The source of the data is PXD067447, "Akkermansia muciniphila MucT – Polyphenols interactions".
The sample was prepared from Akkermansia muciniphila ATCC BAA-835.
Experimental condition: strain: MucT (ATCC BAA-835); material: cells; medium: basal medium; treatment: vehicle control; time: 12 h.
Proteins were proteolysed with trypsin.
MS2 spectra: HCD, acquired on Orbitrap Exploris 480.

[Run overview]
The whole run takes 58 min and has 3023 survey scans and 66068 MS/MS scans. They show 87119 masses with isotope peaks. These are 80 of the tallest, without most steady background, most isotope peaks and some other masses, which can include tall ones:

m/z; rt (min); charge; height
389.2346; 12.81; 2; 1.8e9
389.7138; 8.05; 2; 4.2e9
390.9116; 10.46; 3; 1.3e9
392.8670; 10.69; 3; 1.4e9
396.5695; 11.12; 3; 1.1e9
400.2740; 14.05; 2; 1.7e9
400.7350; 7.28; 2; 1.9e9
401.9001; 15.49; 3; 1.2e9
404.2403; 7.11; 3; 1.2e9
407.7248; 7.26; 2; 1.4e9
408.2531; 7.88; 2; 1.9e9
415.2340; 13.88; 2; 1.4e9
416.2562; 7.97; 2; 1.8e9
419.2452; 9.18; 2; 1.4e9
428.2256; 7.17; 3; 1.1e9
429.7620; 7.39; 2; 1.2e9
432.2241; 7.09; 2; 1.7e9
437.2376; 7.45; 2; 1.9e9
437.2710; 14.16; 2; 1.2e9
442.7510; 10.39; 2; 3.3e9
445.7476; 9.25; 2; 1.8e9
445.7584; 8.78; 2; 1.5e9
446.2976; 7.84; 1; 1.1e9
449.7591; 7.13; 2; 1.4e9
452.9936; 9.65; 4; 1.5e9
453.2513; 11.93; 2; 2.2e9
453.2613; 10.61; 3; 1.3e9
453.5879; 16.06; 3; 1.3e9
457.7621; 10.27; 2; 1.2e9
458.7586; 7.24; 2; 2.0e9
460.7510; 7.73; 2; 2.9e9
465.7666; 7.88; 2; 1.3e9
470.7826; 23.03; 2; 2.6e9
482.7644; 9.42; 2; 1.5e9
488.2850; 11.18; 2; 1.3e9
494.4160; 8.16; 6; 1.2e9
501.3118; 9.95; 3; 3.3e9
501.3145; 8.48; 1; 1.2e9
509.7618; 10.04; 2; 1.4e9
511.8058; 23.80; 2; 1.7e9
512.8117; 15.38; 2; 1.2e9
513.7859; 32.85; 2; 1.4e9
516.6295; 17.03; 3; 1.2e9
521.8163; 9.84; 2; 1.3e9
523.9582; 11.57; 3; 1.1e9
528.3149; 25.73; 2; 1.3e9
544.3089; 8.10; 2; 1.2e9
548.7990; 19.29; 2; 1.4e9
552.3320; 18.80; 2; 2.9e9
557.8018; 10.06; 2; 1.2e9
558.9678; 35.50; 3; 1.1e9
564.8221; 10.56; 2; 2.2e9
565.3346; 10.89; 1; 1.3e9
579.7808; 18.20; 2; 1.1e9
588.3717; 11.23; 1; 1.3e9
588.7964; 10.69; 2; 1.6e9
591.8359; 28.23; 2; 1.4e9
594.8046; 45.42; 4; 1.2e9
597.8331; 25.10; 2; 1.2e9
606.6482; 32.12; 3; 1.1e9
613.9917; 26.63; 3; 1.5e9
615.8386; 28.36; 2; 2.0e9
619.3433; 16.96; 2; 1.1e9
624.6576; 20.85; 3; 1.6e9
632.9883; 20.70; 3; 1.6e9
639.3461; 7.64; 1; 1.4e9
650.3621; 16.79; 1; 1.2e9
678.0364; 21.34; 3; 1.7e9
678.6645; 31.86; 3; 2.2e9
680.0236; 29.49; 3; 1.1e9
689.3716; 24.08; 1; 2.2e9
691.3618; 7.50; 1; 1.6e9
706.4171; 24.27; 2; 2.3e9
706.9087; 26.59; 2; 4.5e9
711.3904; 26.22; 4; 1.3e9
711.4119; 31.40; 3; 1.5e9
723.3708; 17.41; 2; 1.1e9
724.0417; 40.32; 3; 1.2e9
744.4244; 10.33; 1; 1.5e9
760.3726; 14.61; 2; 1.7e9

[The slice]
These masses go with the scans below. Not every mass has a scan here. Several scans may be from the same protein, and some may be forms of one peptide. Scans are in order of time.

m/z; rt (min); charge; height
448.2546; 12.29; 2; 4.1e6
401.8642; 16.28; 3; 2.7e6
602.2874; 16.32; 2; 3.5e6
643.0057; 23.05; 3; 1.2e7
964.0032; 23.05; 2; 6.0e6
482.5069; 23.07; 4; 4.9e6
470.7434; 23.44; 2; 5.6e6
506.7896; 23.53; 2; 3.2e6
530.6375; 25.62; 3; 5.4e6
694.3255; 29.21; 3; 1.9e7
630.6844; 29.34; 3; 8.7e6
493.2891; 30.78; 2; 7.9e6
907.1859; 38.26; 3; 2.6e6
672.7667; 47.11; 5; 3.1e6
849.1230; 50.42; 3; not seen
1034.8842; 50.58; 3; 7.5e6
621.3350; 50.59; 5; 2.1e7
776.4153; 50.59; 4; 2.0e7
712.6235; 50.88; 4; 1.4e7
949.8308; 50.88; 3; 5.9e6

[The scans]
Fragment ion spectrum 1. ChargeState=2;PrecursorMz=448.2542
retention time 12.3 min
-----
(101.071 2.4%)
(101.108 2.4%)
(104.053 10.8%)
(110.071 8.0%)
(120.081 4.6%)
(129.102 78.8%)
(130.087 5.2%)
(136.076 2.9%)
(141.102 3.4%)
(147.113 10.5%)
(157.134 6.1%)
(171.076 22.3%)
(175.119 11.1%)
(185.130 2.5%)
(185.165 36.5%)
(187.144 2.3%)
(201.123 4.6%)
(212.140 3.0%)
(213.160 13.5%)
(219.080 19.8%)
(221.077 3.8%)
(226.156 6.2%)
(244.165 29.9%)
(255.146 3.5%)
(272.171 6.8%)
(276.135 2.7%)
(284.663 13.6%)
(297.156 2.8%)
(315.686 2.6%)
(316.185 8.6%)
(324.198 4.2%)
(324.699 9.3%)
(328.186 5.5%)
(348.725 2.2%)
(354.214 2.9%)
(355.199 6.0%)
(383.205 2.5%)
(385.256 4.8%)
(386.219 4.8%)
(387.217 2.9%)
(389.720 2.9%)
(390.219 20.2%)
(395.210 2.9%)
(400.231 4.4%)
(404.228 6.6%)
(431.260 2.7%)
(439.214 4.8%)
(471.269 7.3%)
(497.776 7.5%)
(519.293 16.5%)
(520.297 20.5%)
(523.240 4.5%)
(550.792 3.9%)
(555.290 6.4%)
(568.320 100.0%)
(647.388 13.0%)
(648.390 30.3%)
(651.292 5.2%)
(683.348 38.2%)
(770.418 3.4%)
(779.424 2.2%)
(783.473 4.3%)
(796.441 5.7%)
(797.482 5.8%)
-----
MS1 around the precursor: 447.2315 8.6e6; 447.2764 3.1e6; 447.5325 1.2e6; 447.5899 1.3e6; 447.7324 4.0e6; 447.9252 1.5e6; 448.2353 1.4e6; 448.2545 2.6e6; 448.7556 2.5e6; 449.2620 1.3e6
Candidates, best first: {"VLDPAQPR": "99%"}
From: Peptidase M16 domain protein (Amuc_1312, B2URQ1)
Identified fragments:
- 101.07: imm Q
- 175.12: y1+
- 185.17: a2+
- 213.16: b2+
- 255.15: y2-NH3+
- 272.17: y2+
- 284.66: y5++
- 297.16: internal PAQ
- 328.19: b3+
- 383.21: y3-NH3+
- 400.23: y3+
- 471.27: y4+
- 568.32: y5+
- 683.35: y6+

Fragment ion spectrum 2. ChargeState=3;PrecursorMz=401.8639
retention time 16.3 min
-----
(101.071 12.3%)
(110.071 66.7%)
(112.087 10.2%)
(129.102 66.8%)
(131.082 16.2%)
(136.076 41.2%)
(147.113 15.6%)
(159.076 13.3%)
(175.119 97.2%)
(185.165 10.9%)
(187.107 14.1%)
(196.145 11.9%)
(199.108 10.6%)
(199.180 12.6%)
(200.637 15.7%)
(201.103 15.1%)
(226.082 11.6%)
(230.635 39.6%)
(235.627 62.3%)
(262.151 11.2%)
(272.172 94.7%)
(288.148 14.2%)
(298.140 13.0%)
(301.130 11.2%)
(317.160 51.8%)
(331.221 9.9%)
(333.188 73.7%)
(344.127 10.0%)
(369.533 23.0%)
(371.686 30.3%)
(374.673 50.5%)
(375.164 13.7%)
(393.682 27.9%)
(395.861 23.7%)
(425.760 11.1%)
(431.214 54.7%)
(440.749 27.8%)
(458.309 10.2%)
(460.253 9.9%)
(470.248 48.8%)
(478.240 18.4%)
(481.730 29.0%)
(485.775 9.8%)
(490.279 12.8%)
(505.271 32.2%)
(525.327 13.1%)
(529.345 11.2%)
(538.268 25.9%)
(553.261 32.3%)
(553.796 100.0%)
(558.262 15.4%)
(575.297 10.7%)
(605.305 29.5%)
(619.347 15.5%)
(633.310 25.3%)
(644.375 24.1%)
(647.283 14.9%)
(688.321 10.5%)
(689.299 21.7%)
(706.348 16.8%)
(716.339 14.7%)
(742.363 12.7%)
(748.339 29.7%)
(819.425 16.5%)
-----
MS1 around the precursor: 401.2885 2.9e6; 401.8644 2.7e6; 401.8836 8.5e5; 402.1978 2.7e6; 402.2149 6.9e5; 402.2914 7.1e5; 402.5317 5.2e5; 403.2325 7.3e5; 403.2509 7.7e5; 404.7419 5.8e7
Candidates, best first: {"QDVLDYHASR": "99%"}
From: Peptidase M16 domain protein (Amuc_1312, B2URQ1)
Identified fragments:
- 101.07: a1+
- 110.07: imm H
- 112.09: imm R-NH3
- 131.08: internal AS-CO
- 136.08: imm Y
- 159.08: internal AS
- 175.12: y1+
- 226.08: b2-H2O+
- 235.63: y4++
- 262.15: y2+
- 301.13: internal YH
- 317.16: y5++
- 333.19: y3+
- 374.67: y6++
- 395.86: parent-H2O+++
- 431.21: y7++
- 470.25: y4+
- 538.27: y9++
- 553.26: b5-H2O+
- 633.31: y5+
- 748.34: y6+

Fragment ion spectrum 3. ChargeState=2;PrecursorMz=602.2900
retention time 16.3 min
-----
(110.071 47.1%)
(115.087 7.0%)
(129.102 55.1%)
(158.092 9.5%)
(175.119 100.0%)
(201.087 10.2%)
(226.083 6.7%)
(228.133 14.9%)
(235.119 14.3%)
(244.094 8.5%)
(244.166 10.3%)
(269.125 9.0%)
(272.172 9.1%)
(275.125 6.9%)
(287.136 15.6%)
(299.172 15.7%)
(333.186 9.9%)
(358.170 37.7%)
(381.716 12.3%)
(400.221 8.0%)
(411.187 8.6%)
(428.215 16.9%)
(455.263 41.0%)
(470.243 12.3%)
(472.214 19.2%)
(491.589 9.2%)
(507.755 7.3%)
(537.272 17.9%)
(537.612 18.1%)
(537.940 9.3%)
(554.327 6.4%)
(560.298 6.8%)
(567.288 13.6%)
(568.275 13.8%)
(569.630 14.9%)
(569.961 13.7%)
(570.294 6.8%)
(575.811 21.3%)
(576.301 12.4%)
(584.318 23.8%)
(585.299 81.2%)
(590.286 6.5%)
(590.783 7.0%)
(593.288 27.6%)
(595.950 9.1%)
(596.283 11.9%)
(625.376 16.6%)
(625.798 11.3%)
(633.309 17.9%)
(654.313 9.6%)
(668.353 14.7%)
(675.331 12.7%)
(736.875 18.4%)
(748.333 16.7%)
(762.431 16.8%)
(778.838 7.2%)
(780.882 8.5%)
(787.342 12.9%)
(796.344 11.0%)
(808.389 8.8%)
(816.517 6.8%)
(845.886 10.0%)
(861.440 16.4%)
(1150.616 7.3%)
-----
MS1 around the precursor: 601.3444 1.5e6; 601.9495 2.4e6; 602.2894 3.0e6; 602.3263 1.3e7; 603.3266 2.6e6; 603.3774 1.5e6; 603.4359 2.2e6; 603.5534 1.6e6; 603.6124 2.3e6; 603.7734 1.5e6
The same neutral mass as scan 2, at another charge and at about the same time. Recurring here: that scan's y1+, y3+, y4+, y5+ and y6+.
Candidates, best first: {"QDVLDYHASR": "99%"}
From: Peptidase M16 domain protein (Amuc_1312, B2URQ1)
Identified fragments:
- 110.07: imm H
- 158.09: y1-NH3+
- 175.12: y1+
- 226.08: b2-H2O+
- 244.09: b2+
- 333.19: y3+
- 470.24: y4+
- 593.29: parent-H2O++
- 633.31: y5+
- 748.33: y6+

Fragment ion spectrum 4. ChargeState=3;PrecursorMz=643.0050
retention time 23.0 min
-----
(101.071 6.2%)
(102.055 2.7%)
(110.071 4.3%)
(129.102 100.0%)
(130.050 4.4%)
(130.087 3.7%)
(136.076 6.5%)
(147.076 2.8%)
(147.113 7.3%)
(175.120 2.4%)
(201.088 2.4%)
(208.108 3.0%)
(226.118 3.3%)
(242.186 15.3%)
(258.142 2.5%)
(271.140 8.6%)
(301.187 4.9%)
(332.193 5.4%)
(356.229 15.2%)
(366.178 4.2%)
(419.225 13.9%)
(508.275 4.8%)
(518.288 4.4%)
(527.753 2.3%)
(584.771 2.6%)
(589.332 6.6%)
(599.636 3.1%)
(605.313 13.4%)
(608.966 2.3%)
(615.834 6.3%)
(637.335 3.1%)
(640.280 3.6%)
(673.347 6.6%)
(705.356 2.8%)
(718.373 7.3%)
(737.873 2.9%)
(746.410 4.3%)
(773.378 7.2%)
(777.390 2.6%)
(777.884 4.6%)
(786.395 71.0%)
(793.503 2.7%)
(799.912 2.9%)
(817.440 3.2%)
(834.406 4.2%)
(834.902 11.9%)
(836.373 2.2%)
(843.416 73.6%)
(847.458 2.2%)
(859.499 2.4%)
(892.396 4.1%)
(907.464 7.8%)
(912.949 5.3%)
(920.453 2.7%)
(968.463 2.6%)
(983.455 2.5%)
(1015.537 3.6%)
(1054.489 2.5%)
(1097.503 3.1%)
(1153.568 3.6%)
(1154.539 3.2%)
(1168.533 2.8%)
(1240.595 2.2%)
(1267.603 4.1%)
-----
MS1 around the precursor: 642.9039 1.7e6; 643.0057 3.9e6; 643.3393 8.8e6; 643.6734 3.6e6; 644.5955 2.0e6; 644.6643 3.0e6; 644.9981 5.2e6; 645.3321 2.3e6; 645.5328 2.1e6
Candidates, best first: {"IKNPEDRAWVEAVSGQK": "98%"}
From: NUDIX hydrolase (Amuc_0278, B2UMR4)
Identified fragments:
- 101.07: imm Q
- 102.06: imm E
- 129.10: y1-H2O+
- 130.09: y1-NH3+
- 147.11: y1+
- 201.09: internal EA
- 242.19: b2+
- 258.14: y2-NH3+
- 332.19: y3+
- 356.23: b3+
- 419.23: y4+
- 518.29: y5+
- 589.33: y6+
- 605.31: y16+++
- 615.83: y11++
- 637.34: parent-NH3+++
- 673.35: y12++
- 705.36: b12++
- 718.37: y7+
- 737.87: y13++
- 777.39: y14-H2O++
- 777.88: y14-NH3++
- 786.40: y14++
- 817.44: y8+
- 834.41: y15-H2O++
- 834.90: y15-NH3++
- 843.42: y15++
- 907.46: y16++

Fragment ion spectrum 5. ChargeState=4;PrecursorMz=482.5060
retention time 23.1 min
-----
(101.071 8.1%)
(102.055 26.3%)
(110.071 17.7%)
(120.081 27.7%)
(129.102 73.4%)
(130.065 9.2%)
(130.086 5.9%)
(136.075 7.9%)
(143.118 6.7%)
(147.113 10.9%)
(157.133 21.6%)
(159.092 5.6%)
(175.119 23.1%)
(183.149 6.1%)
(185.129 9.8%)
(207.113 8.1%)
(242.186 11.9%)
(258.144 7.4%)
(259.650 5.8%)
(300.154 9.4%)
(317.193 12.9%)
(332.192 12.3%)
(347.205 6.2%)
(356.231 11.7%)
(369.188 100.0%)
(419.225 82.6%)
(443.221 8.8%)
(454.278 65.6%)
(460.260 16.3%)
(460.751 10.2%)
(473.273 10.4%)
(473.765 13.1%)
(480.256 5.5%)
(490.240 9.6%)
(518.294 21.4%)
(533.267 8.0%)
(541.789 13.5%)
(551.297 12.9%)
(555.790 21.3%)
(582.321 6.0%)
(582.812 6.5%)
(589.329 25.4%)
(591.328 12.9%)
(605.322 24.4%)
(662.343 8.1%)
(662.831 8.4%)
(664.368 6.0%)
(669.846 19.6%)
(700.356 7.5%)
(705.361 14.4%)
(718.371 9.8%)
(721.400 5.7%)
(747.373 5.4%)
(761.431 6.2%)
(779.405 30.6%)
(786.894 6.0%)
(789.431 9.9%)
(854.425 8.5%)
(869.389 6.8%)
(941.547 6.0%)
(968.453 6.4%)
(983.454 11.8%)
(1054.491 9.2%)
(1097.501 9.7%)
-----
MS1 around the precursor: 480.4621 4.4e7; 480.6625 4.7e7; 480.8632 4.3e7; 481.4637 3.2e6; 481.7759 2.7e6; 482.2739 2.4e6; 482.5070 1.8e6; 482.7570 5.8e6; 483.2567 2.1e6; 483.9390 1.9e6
Same neutral mass as scan 4, at another charge and at about the same time. Recurring here: scan 4's b3+, b12++, y1+, y3+, y4+, y5+, y6+ and y7+.
Candidates, best first: {"IKNPEDRAWVEAVSGQK": "70%", "IKNPADREWVEAVSGQK": "30%"}
The fragments do not clearly separate these candidates.
From: NUDIX hydrolase (Amuc_0278, B2UMR4), if the peptide is right
Identified fragments (first sequence):
- 101.07: imm Q
- 102.06: imm E
- 129.10: y1-H2O+
- 130.09: y1-NH3+
- 147.11: y1+
- 159.09: imm W
- 242.19: b2+
- 258.14: y2-NH3+
- 259.65: y5++
- 332.19: y3+
- 356.23: b3+
- 419.23: y4+
- 518.29: y5+
- 555.79: b9++
- 582.32: b5+
- 589.33: y6+
- 605.32: b10++
- 669.85: b11++
- 700.36: y7-H2O+
- 705.36: b12++
- 718.37: y7+
Probably co-isolated: AIDIAYAAR (2+), giving y1+ 175.12, b2+ 185.13, b3+ 300.15, y3+ 317.19, y4+ 480.26, y5+ 551.30, y7+ 779.41

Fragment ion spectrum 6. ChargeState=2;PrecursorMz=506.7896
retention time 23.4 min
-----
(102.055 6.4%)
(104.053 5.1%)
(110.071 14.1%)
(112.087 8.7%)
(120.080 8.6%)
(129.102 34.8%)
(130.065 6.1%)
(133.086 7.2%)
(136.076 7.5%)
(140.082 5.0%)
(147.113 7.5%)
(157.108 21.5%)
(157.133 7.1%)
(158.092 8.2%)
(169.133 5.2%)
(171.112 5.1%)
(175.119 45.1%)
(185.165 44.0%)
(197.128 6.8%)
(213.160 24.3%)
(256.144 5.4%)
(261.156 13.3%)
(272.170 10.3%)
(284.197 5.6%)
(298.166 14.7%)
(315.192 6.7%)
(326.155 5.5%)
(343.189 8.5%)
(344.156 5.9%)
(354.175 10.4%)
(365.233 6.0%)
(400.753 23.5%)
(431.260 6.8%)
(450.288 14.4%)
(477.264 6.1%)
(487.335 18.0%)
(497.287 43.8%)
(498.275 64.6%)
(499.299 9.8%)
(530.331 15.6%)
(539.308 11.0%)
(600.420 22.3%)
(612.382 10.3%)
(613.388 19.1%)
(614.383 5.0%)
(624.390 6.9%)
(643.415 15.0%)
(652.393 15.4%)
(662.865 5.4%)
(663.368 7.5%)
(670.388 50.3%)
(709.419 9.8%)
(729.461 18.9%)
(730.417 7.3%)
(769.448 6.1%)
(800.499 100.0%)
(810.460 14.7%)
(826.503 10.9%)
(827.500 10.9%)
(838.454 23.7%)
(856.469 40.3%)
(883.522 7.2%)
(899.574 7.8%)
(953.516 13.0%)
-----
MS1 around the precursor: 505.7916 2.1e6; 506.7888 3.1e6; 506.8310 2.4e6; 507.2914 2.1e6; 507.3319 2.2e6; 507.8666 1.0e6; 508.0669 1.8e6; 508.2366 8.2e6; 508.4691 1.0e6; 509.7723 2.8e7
Candidates, best first: {"RWPVLGER": "99%"}
From: Peptidase M16 domain protein (Amuc_1312, B2URQ1)
Identified fragments:
- 102.06: imm E
- 112.09: imm R-NH3
- 157.11: y1-H2O+
- 158.09: y1-NH3+
- 175.12: y1+
- 261.16: b4-H2O++
- 315.19: a2+
- 343.19: b2+
- 344.16: y3-NH3+
- 498.28: parent-NH3++
- 539.31: b4+
- 652.39: b5+
- 670.39: y6+
- 709.42: b6+
- 810.46: a7+
- 838.45: b7+
- 856.47: y7+
Probably co-isolated: LVAELAKLR (2+), giving b2+ 213.16, b3+ 284.20, y4+ 487.34, y5+ 600.42, y6+ 729.46, y7+ 800.50

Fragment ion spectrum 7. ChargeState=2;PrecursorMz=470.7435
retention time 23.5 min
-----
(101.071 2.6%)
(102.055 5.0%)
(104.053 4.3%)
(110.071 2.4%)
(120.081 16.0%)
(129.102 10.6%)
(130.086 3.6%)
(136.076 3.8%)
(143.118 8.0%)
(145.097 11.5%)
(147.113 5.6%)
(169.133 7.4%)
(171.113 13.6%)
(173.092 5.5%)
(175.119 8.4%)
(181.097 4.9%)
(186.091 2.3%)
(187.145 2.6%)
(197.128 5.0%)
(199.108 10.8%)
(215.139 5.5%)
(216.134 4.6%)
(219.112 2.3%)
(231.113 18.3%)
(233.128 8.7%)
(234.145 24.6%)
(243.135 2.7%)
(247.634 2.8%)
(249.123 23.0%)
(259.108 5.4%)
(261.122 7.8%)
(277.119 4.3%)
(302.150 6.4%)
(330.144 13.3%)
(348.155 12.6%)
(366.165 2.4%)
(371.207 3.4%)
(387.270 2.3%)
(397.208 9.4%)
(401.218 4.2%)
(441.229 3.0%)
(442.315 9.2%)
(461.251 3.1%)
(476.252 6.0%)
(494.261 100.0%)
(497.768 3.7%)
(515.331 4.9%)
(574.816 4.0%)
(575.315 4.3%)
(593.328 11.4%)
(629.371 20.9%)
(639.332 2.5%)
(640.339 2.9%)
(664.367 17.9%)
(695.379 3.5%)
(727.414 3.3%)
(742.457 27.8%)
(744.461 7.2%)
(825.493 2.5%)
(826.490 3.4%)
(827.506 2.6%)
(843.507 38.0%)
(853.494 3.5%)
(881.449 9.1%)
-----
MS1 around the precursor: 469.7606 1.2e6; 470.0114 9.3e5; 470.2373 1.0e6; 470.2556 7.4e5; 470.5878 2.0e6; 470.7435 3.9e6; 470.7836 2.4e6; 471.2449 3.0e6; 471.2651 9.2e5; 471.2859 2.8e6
Candidates, best first: {"EFAVPYSK": "99%"}
From: Peptidase M16 domain protein (Amuc_1312, B2URQ1)
Identified fragments:
- 102.06: a1+
- 120.08: imm F
- 129.10: y1-H2O+
- 130.09: y1-NH3+
- 136.08: imm Y
- 143.12: internal AV-CO
- 147.11: y1+
- 169.13: internal VP-CO
- 171.11: internal AV
- 197.13: internal VP
- 216.13: y2-H2O+
- 219.11: internal FA
- 233.13: internal PY-CO
- 234.15: y2+
- 247.63: y4++
- 249.12: a2+
- 259.11: b2-H2O+
- 261.12: internal PY
- 277.12: b2+
- 330.14: b3-H2O+
- 348.16: b3+
- 397.21: y3+
- 476.25: y4-H2O+
- 494.26: y4+
- 575.32: y5-H2O+
- 593.33: y5+
- 664.37: y6+
Probably co-isolated: PTINQLVR (2+), giving y1+ 175.12, b2+ 199.11, y3+ 387.27, y4+ 515.33, y5+ 629.37, y6+ 742.46, y7+ 843.51

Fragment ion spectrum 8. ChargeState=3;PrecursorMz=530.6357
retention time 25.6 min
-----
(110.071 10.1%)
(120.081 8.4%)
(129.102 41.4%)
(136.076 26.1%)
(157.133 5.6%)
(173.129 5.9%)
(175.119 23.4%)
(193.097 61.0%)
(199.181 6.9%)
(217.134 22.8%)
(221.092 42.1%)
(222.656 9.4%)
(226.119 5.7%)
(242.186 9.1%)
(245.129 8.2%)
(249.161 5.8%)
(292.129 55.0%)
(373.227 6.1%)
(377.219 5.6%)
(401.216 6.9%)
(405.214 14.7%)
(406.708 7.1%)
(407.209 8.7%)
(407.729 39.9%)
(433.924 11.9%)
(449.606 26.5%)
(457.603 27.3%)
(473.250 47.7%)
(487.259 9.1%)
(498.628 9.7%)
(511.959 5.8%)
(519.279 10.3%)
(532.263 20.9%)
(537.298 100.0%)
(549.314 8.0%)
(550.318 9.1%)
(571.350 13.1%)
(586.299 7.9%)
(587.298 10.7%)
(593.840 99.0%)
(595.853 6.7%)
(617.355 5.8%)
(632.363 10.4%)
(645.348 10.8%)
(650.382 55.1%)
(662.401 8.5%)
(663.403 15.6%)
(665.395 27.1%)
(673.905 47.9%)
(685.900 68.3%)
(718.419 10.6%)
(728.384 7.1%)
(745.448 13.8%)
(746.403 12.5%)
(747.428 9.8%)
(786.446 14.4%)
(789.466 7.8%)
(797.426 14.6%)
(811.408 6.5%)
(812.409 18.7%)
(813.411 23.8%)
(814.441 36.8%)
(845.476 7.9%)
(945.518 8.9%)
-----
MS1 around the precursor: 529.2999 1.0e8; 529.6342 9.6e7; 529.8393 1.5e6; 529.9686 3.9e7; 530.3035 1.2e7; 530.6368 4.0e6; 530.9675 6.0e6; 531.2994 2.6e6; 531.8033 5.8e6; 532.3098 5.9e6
Candidates, best first: {"RFGNGLTVLIKEDK": "90%"}
From: Peptidase M16 domain protein (Amuc_1312, B2URQ1)
Identified fragments:
- 120.08: imm F
- 129.10: y1-H2O+
- 373.23: y6++
- 519.28: y4+
- 532.26: b5+
- 617.36: a6+
- 632.36: y5+
- 645.35: b6+
- 728.38: b7-H2O+
- 745.45: y6+
- 746.40: b7+
Probably co-isolated: IAHLNLLPQGQPER (3+), giving y1+ 175.12, y3+ 401.22, b5+ 549.31, y5+ 586.30, b6+ 662.40, y7+ 811.41

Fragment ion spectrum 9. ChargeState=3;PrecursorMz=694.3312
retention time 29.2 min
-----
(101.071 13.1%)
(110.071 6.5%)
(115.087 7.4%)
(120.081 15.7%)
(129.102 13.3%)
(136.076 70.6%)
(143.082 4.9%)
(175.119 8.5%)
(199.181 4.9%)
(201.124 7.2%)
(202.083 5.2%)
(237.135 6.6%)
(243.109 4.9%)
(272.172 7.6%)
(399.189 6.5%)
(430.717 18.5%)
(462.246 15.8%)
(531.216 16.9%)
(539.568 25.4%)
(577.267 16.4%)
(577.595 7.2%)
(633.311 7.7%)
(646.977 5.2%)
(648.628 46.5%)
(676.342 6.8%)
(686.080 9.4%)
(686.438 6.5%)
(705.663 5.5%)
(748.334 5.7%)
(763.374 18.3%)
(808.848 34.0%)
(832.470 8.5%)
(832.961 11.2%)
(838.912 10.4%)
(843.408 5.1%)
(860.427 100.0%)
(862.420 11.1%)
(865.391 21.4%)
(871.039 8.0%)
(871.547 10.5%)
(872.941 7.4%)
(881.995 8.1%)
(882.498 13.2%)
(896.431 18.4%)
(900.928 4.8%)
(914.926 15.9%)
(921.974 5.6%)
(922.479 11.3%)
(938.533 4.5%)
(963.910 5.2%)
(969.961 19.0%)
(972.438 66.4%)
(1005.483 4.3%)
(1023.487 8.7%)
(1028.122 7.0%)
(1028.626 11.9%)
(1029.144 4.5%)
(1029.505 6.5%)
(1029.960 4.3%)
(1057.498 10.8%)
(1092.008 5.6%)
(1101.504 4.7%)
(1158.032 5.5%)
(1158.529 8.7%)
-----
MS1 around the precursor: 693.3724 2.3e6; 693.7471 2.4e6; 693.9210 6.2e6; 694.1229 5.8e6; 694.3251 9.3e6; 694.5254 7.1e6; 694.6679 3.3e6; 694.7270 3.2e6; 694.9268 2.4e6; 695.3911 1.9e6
Against scan 2, this peptide measures about 877.40 Da heavier. Shared peaks include that scan's y1+, y5+ and y6+.
Candidates, best first: {"AAFDCLTRQDVLDYHASR": "90%"}
From: Peptidase M16 domain protein (Amuc_1312, B2URQ1)
Identified fragments:
- 101.07: imm Q
- 110.07: imm H
- 115.09: a2+
- 120.08: imm F
- 136.08: imm Y
- 143.08: b2+
- 175.12: y1+
- 633.31: y5+
- 646.98: y16+++
- 748.33: y6+
- 838.91: y14++
- 843.41: y7-H2O+
- 896.43: y15++
- 969.96: y16++
- 1005.48: y17++
- 1057.50: y9-H2O+
Probably co-isolated: DMSRPTHYERNNDIVDLGSNQYPSVDWTR (5+), giving y3+ 462.25, y5+ 676.34, y6+ 763.37, y7+ 860.43, y8+ 1023.49

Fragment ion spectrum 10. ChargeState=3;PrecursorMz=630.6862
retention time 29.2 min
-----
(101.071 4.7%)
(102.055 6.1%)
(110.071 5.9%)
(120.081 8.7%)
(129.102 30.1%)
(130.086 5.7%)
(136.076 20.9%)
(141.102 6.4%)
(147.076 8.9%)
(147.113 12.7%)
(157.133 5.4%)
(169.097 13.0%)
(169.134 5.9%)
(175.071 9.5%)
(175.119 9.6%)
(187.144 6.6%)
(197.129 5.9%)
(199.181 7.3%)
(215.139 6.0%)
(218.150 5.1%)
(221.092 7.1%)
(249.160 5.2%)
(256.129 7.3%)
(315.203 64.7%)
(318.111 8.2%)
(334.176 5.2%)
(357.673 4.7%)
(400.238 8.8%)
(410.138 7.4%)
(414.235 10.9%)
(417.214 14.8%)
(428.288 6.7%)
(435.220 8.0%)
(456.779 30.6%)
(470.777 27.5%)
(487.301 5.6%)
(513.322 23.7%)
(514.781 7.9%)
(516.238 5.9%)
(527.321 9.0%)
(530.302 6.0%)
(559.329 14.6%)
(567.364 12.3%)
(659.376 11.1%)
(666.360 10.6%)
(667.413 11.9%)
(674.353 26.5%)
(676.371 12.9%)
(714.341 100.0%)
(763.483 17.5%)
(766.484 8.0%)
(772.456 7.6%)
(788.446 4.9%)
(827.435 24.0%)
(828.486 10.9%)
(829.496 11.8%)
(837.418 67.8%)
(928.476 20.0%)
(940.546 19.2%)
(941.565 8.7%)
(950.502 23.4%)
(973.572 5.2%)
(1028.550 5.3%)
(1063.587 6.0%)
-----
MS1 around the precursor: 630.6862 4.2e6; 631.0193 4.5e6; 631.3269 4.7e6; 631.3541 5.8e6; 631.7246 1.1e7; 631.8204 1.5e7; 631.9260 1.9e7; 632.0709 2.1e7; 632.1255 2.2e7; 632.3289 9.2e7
Candidates, best first: {"SSVKKEPALIYDMLPAK": "99%"}
From: NUDIX hydrolase (Amuc_0278, B2UMR4)
Identified fragments:
- 102.06: imm E
- 129.10: y1-H2O+
- 130.09: y1-NH3+
- 136.08: imm Y
- 141.10: internal PA-CO
- 147.08: a2+
- 147.11: y1+
- 169.10: internal PA
- 175.07: b2+
- 218.15: y2+
- 256.13: b3-H2O+
- 315.20: y3+
- 410.14: internal YDM
- 414.24: b8++
- 428.29: y4+
- 470.78: b9++
- 527.32: b10++
- 559.33: y5+
- 659.38: b6+
- 666.36: b12++
- 674.35: y6+
- 837.42: y7+
- 940.55: b9+
- 950.50: y8+
- 1063.59: y9+

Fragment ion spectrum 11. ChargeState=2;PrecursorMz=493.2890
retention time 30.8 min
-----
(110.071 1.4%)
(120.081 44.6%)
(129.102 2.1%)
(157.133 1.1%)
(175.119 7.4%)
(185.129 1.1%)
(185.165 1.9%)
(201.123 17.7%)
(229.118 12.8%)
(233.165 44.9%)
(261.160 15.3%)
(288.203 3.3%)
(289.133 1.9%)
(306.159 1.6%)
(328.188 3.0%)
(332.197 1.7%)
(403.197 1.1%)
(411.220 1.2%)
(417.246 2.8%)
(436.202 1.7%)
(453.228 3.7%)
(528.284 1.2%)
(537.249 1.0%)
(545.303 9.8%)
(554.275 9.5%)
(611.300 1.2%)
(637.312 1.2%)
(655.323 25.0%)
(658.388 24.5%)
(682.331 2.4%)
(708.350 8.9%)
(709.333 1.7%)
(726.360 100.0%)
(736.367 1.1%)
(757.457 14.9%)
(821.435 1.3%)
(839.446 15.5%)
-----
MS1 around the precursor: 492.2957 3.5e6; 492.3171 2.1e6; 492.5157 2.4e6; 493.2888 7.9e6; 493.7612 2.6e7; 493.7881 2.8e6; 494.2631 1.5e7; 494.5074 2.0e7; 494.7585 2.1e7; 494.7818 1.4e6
Candidates, best first: {"DLVLQELR": "99%"}
From: Peptidase M16 domain protein (Amuc_1312, B2URQ1)
Identified fragments:
- 175.12: y1+
- 201.12: a2+
- 229.12: b2+
- 288.20: y2+
- 328.19: b3+
- 417.25: y3+
- 528.28: y4-NH3+
- 545.30: y4+
- 658.39: y5+
- 757.46: y6+
Probably co-isolated: FLATTFMR (2+), giving b2+ 261.16, y2+ 306.16, b3+ 332.20, y3+ 453.23, y4+ 554.28, y5+ 655.32, y6+ 726.36, y7+ 839.45

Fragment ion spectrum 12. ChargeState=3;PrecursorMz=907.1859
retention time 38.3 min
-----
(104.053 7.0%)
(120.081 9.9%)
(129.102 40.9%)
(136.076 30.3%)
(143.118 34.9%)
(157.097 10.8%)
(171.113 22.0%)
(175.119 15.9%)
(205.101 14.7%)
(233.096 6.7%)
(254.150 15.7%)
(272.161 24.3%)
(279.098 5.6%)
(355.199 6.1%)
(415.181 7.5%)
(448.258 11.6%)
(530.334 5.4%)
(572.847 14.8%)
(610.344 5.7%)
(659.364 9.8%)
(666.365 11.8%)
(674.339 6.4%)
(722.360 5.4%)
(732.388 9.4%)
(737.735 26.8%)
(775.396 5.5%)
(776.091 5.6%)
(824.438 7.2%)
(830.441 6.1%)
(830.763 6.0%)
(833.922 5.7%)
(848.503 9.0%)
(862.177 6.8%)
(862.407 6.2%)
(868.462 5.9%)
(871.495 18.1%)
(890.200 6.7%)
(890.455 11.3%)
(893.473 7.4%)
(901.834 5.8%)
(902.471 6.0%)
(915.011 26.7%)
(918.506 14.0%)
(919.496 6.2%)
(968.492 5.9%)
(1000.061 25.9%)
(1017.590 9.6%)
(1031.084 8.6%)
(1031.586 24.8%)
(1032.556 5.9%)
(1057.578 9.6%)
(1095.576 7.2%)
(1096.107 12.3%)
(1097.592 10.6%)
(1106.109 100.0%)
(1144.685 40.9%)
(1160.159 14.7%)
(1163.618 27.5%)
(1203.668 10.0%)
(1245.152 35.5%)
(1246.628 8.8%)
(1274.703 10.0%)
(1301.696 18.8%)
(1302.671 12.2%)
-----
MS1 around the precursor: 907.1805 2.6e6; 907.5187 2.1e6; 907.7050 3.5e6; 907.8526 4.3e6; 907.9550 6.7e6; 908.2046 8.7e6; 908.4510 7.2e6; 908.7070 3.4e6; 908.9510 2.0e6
Candidates, best first: {"SSVKKEPALIYDMLPAKFTALQLR": "90%"}
From: NUDIX hydrolase (Amuc_0278, B2UMR4)
Identified fragments:
- 104.05: imm M
- 120.08: imm F
- 136.08: imm Y
- 175.12: y1+
- 530.33: b5+
- 572.85: y10++
- 666.37: b12++
- 848.50: y7+
- 1031.08: y18++
- 1096.11: b20++
- 1144.69: y10+

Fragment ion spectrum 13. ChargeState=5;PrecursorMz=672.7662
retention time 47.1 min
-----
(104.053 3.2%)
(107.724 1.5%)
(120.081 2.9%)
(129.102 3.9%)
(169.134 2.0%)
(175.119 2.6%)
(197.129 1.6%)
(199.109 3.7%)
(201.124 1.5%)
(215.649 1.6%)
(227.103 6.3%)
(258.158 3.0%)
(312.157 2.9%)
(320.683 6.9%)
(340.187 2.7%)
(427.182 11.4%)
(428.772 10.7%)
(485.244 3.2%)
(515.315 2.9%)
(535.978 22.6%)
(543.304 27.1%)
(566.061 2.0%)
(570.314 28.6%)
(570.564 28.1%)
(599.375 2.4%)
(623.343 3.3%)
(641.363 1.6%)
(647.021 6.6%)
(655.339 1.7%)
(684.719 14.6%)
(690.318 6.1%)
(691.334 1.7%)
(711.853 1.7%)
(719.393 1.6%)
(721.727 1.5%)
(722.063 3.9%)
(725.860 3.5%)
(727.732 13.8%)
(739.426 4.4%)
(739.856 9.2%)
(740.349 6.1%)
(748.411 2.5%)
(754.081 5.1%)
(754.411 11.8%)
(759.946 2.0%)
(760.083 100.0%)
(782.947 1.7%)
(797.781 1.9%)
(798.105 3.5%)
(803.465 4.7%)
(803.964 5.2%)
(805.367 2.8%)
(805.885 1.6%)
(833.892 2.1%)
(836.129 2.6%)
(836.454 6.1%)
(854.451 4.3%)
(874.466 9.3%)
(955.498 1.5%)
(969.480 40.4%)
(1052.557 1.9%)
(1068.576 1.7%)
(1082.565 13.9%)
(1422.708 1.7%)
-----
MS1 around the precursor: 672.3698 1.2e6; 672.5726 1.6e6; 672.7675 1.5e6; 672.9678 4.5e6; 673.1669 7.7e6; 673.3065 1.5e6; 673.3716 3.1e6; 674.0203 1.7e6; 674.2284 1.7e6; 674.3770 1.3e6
Candidates, best first: {"TRWVPVDDLPELAFDHRDIIDLALERVR": "99%"}
From: NUDIX hydrolase (Amuc_0278, B2UMR4)
Identified fragments:
- 120.08: imm F
- 169.13: internal VP-CO
- 175.12: y1+
- 197.13: internal VP
- 199.11: internal PE-CO
- 215.65: y3++
- 227.10: internal PE
- 258.16: b2+
- 312.16: internal PVD
- 320.68: b5++
- 340.19: internal LPE
- 427.18: internal PVDD
- 428.77: y7++
- 485.24: b8++
- 535.98: y13+++
- 543.30: b4+
- 599.38: y10++
- 623.34: y15+++
- 647.02: y16+++
- 684.72: y17+++
- 727.73: y18+++
- 739.43: b6+
- 760.08: y19+++
- 797.78: y20+++
- 803.47: y13++
- 803.96: y13++ 13C
- 836.13: y21+++
- 854.45: b7+
- 874.47: y22+++
- 969.48: b8+
- 1082.57: b9+

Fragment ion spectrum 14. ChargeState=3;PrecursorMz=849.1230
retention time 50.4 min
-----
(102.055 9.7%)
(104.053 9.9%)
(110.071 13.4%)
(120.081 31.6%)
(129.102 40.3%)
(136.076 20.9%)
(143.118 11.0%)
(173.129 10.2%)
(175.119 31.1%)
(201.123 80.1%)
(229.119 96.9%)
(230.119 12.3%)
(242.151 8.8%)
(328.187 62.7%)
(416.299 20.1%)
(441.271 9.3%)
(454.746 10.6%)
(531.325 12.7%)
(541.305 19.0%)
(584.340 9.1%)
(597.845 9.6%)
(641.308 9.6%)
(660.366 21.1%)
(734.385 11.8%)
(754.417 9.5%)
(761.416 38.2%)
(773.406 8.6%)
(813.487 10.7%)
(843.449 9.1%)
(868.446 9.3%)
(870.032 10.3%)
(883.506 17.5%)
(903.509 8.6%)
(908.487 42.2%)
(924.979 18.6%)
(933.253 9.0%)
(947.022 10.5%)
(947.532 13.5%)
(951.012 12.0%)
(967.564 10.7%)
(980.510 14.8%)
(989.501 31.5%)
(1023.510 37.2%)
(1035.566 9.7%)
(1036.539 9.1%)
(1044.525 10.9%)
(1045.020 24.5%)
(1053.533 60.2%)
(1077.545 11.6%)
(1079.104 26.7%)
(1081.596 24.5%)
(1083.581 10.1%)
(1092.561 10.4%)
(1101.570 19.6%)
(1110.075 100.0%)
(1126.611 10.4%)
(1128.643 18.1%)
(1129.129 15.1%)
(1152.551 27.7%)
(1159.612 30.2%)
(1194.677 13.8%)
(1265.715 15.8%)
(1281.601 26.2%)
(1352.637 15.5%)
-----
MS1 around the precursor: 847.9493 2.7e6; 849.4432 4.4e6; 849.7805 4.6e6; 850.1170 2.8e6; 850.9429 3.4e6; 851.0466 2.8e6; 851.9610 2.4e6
Relative to scan 11, the neutral mass is about 1559.78 Da heavier. The peaks in common include scan 11's b2+, b3+ and y1+.
Candidates, best first: {"DLVLQELRNLAQEDFTEDLKR": "90%"}
From: a variant or close relative of Peptidase M16 domain protein (Amuc_1312, B2URQ1)
Identified fragments:
- 102.06: imm E
- 120.08: imm F
- 175.12: y1+
- 201.12: a2+
- 229.12: b2+
- 242.15: internal LQ
- 328.19: b3+
- 416.30: y3+
- 441.27: b4+
- 454.75: y7++
- 531.33: y4+
- 541.31: b9++
- 597.85: b10++
- 660.37: y5+
- 761.42: y6+
- 908.49: y7+
- 967.56: b8+
- 1023.51: y8+
- 1044.53: y17-NH3++
- 1045.02: y17-NH3++ 13C
- 1081.60: b9+
- 1152.55: y9+
- 1194.68: b10+
- 1265.72: b11+

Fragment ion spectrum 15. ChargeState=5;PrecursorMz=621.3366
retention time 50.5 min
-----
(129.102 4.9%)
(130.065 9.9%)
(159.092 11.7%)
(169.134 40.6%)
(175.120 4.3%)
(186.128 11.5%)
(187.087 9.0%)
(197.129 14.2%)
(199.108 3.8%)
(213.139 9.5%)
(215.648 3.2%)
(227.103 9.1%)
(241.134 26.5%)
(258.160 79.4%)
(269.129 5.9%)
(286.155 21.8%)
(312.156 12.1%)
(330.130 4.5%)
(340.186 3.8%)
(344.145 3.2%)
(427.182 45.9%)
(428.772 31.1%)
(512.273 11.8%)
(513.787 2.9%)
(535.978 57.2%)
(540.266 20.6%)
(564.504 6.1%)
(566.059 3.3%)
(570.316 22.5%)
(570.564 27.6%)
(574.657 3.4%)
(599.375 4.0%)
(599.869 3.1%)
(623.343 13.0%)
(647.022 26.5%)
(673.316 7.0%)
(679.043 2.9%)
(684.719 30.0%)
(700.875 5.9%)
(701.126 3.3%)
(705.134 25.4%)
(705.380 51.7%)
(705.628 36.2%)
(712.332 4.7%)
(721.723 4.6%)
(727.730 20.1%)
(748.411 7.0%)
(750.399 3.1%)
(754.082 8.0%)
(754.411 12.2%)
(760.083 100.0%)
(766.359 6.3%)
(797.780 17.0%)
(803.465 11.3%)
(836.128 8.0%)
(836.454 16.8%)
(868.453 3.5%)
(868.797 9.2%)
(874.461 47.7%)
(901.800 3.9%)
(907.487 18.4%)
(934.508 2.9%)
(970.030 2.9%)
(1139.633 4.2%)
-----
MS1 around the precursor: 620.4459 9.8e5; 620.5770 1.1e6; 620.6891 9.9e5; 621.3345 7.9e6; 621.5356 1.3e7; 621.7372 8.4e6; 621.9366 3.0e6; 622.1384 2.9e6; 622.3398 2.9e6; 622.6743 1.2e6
Relative to scan 13, the neutral mass is about 257.15 Da lighter. Shared peaks include scan 13's y15+++, y16+++, y17+++, y18+++, y19+++, y20+++, y21+++ and y22+++. Moved by the same mass: that scan's b4+ to 286.16 (b2+ here), b8+ to 712.33 (b6+ here).
Candidates, best first: {"WVPVDDLPELAFDHRDIIDLALERVR": "99%"}
From: NUDIX hydrolase (Amuc_0278, B2UMR4)
Identified fragments:
- 159.09: imm W
- 169.13: internal VP-CO
- 175.12: y1+
- 197.13: internal VP
- 199.11: internal PE-CO
- 215.65: y3++
- 227.10: internal PE
- 258.16: a2+
- 286.16: b2+
- 312.16: internal PVD
- 330.13: internal VDD
- 340.19: internal LPE
- 344.15: internal DDL
- 427.18: internal PVDD
- 428.77: y7++
- 535.98: y13+++
- 540.27: internal PVDDL
- 599.38: y10++
- 623.34: y15+++
- 647.02: y16+++
- 673.32: internal PELAFD
- 684.72: y17+++
- 712.33: b6+
- 727.73: y18+++
- 760.08: y19+++
- 797.78: y20+++
- 803.47: y13++
- 836.13: y21+++
- 874.46: y22+++
- 907.49: y23+++
- 934.51: y15++
- 970.03: y16++

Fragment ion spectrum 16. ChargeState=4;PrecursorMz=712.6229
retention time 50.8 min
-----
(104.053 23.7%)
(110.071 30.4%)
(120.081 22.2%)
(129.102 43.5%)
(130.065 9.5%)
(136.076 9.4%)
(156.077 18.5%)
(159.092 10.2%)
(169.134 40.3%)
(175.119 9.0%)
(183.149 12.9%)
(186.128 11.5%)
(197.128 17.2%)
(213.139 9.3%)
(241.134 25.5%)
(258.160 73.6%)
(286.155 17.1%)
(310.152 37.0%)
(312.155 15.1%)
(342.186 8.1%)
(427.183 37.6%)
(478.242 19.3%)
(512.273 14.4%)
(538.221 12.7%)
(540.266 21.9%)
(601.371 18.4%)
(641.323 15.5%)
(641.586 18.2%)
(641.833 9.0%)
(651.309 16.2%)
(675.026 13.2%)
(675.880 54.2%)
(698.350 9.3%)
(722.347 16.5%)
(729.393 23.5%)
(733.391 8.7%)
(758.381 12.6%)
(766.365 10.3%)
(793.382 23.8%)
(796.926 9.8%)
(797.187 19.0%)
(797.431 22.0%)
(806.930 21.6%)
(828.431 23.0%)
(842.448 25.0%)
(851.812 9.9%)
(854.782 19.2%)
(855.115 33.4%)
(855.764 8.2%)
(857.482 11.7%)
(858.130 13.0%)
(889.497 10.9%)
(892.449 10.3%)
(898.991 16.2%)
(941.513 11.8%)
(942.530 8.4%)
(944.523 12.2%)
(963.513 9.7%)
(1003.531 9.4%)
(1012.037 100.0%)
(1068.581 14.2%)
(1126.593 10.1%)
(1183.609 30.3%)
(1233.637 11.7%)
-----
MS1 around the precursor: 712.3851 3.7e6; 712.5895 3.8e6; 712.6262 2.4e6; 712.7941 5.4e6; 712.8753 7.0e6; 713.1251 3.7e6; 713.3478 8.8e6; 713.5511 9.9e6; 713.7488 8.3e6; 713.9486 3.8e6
Compared with scan 15, this peptide measures about 255.18 Da lighter. The peaks in common include that scan's b2+ and y1+. Shifted by that mass, divided by the ion's charge: scan 15's y13++ to 675.88 (y11++ here), y15++ to 806.93 (y13++ here), y16++ to 842.45 (y14++ here), y19+++ to 675.03 (y17+++ here).
Candidates, best first: {"WVPVDDLPELAFDHRDIIDLALER": "99%"}
From: NUDIX hydrolase (Amuc_0278, B2UMR4)
Identified fragments:
- 110.07: imm H
- 120.08: imm F
- 159.09: imm W
- 175.12: y1+
- 258.16: a2+
- 286.16: b2+
- 312.16: internal PVD
- 427.18: internal PVDD
- 540.27: internal PVDDL
- 601.37: y5+
- 675.03: y17+++
- 675.88: y11++
- 733.39: y12++
- 806.93: y13++
- 842.45: y14++
- 854.78: y22+++
- 855.12: y22+++ 13C
- 898.99: y15++
- 963.51: y16++
- 1003.53: y17-NH3++
- 1012.04: y17++
- 1068.58: y18++
- 1183.61: y20++
Probably co-isolated: HAEEALAAVLESIKEGVKESGKVQIIGFGTFATK (5+), giving b6+ 651.31, b7+ 722.35, b8+ 793.38, y8+ 828.43, y9+ 941.51

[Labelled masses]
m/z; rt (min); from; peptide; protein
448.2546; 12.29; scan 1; VLDPAQPR; Peptidase M16 domain protein (B2URQ1)
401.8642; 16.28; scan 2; QDVLDYHASR; Peptidase M16 domain protein (B2URQ1)
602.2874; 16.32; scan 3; QDVLDYHASR; Peptidase M16 domain protein (B2URQ1)
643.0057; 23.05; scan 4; IKNPEDRAWVEAVSGQK; NUDIX hydrolase (B2UMR4)
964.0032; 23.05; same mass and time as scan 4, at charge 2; IKNPEDRAWVEAVSGQK; NUDIX hydrolase (B2UMR4)
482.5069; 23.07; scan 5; IKNPEDRAWVEAVSGQK (uncertain); NUDIX hydrolase (B2UMR4), if the peptide is right
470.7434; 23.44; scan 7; EFAVPYSK; Peptidase M16 domain protein (B2URQ1)
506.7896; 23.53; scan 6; RWPVLGER; Peptidase M16 domain protein (B2URQ1)
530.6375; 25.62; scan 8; RFGNGLTVLIKEDK; Peptidase M16 domain protein (B2URQ1)
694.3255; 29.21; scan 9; AAFDCLTRQDVLDYHASR; Peptidase M16 domain protein (B2URQ1)
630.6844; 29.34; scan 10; SSVKKEPALIYDMLPAK; NUDIX hydrolase (B2UMR4)
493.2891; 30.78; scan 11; DLVLQELR; Peptidase M16 domain protein (B2URQ1)
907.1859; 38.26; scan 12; SSVKKEPALIYDMLPAKFTALQLR; NUDIX hydrolase (B2UMR4)
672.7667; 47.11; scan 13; TRWVPVDDLPELAFDHRDIIDLALERVR; NUDIX hydrolase (B2UMR4)
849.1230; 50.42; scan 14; DLVLQELRNLAQEDFTEDLKR; a variant or close relative of Peptidase M16 domain protein (B2URQ1)
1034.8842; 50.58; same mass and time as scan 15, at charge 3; WVPVDDLPELAFDHRDIIDLALERVR; NUDIX hydrolase (B2UMR4)
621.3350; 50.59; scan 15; WVPVDDLPELAFDHRDIIDLALERVR; NUDIX hydrolase (B2UMR4)
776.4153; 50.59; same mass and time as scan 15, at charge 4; WVPVDDLPELAFDHRDIIDLALERVR; NUDIX hydrolase (B2UMR4)
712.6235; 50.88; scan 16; WVPVDDLPELAFDHRDIIDLALER; NUDIX hydrolase (B2UMR4)
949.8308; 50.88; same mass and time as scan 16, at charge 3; WVPVDDLPELAFDHRDIIDLALER; NUDIX hydrolase (B2UMR4)

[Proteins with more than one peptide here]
- Scans 1, 2, 3, 6, 7, 8, 9, 11 and 14: 8 peptides of Peptidase M16 domain protein (Amuc_1312, B2URQ1) or of its close relatives.
- Scans 4, 10, 12, 13, 15 and 16: 6 peptides of NUDIX hydrolase (Amuc_0278, B2UMR4). These scans cover residues 87-103 and 131-182 of its 240 residues. Scan 5 may belong here too.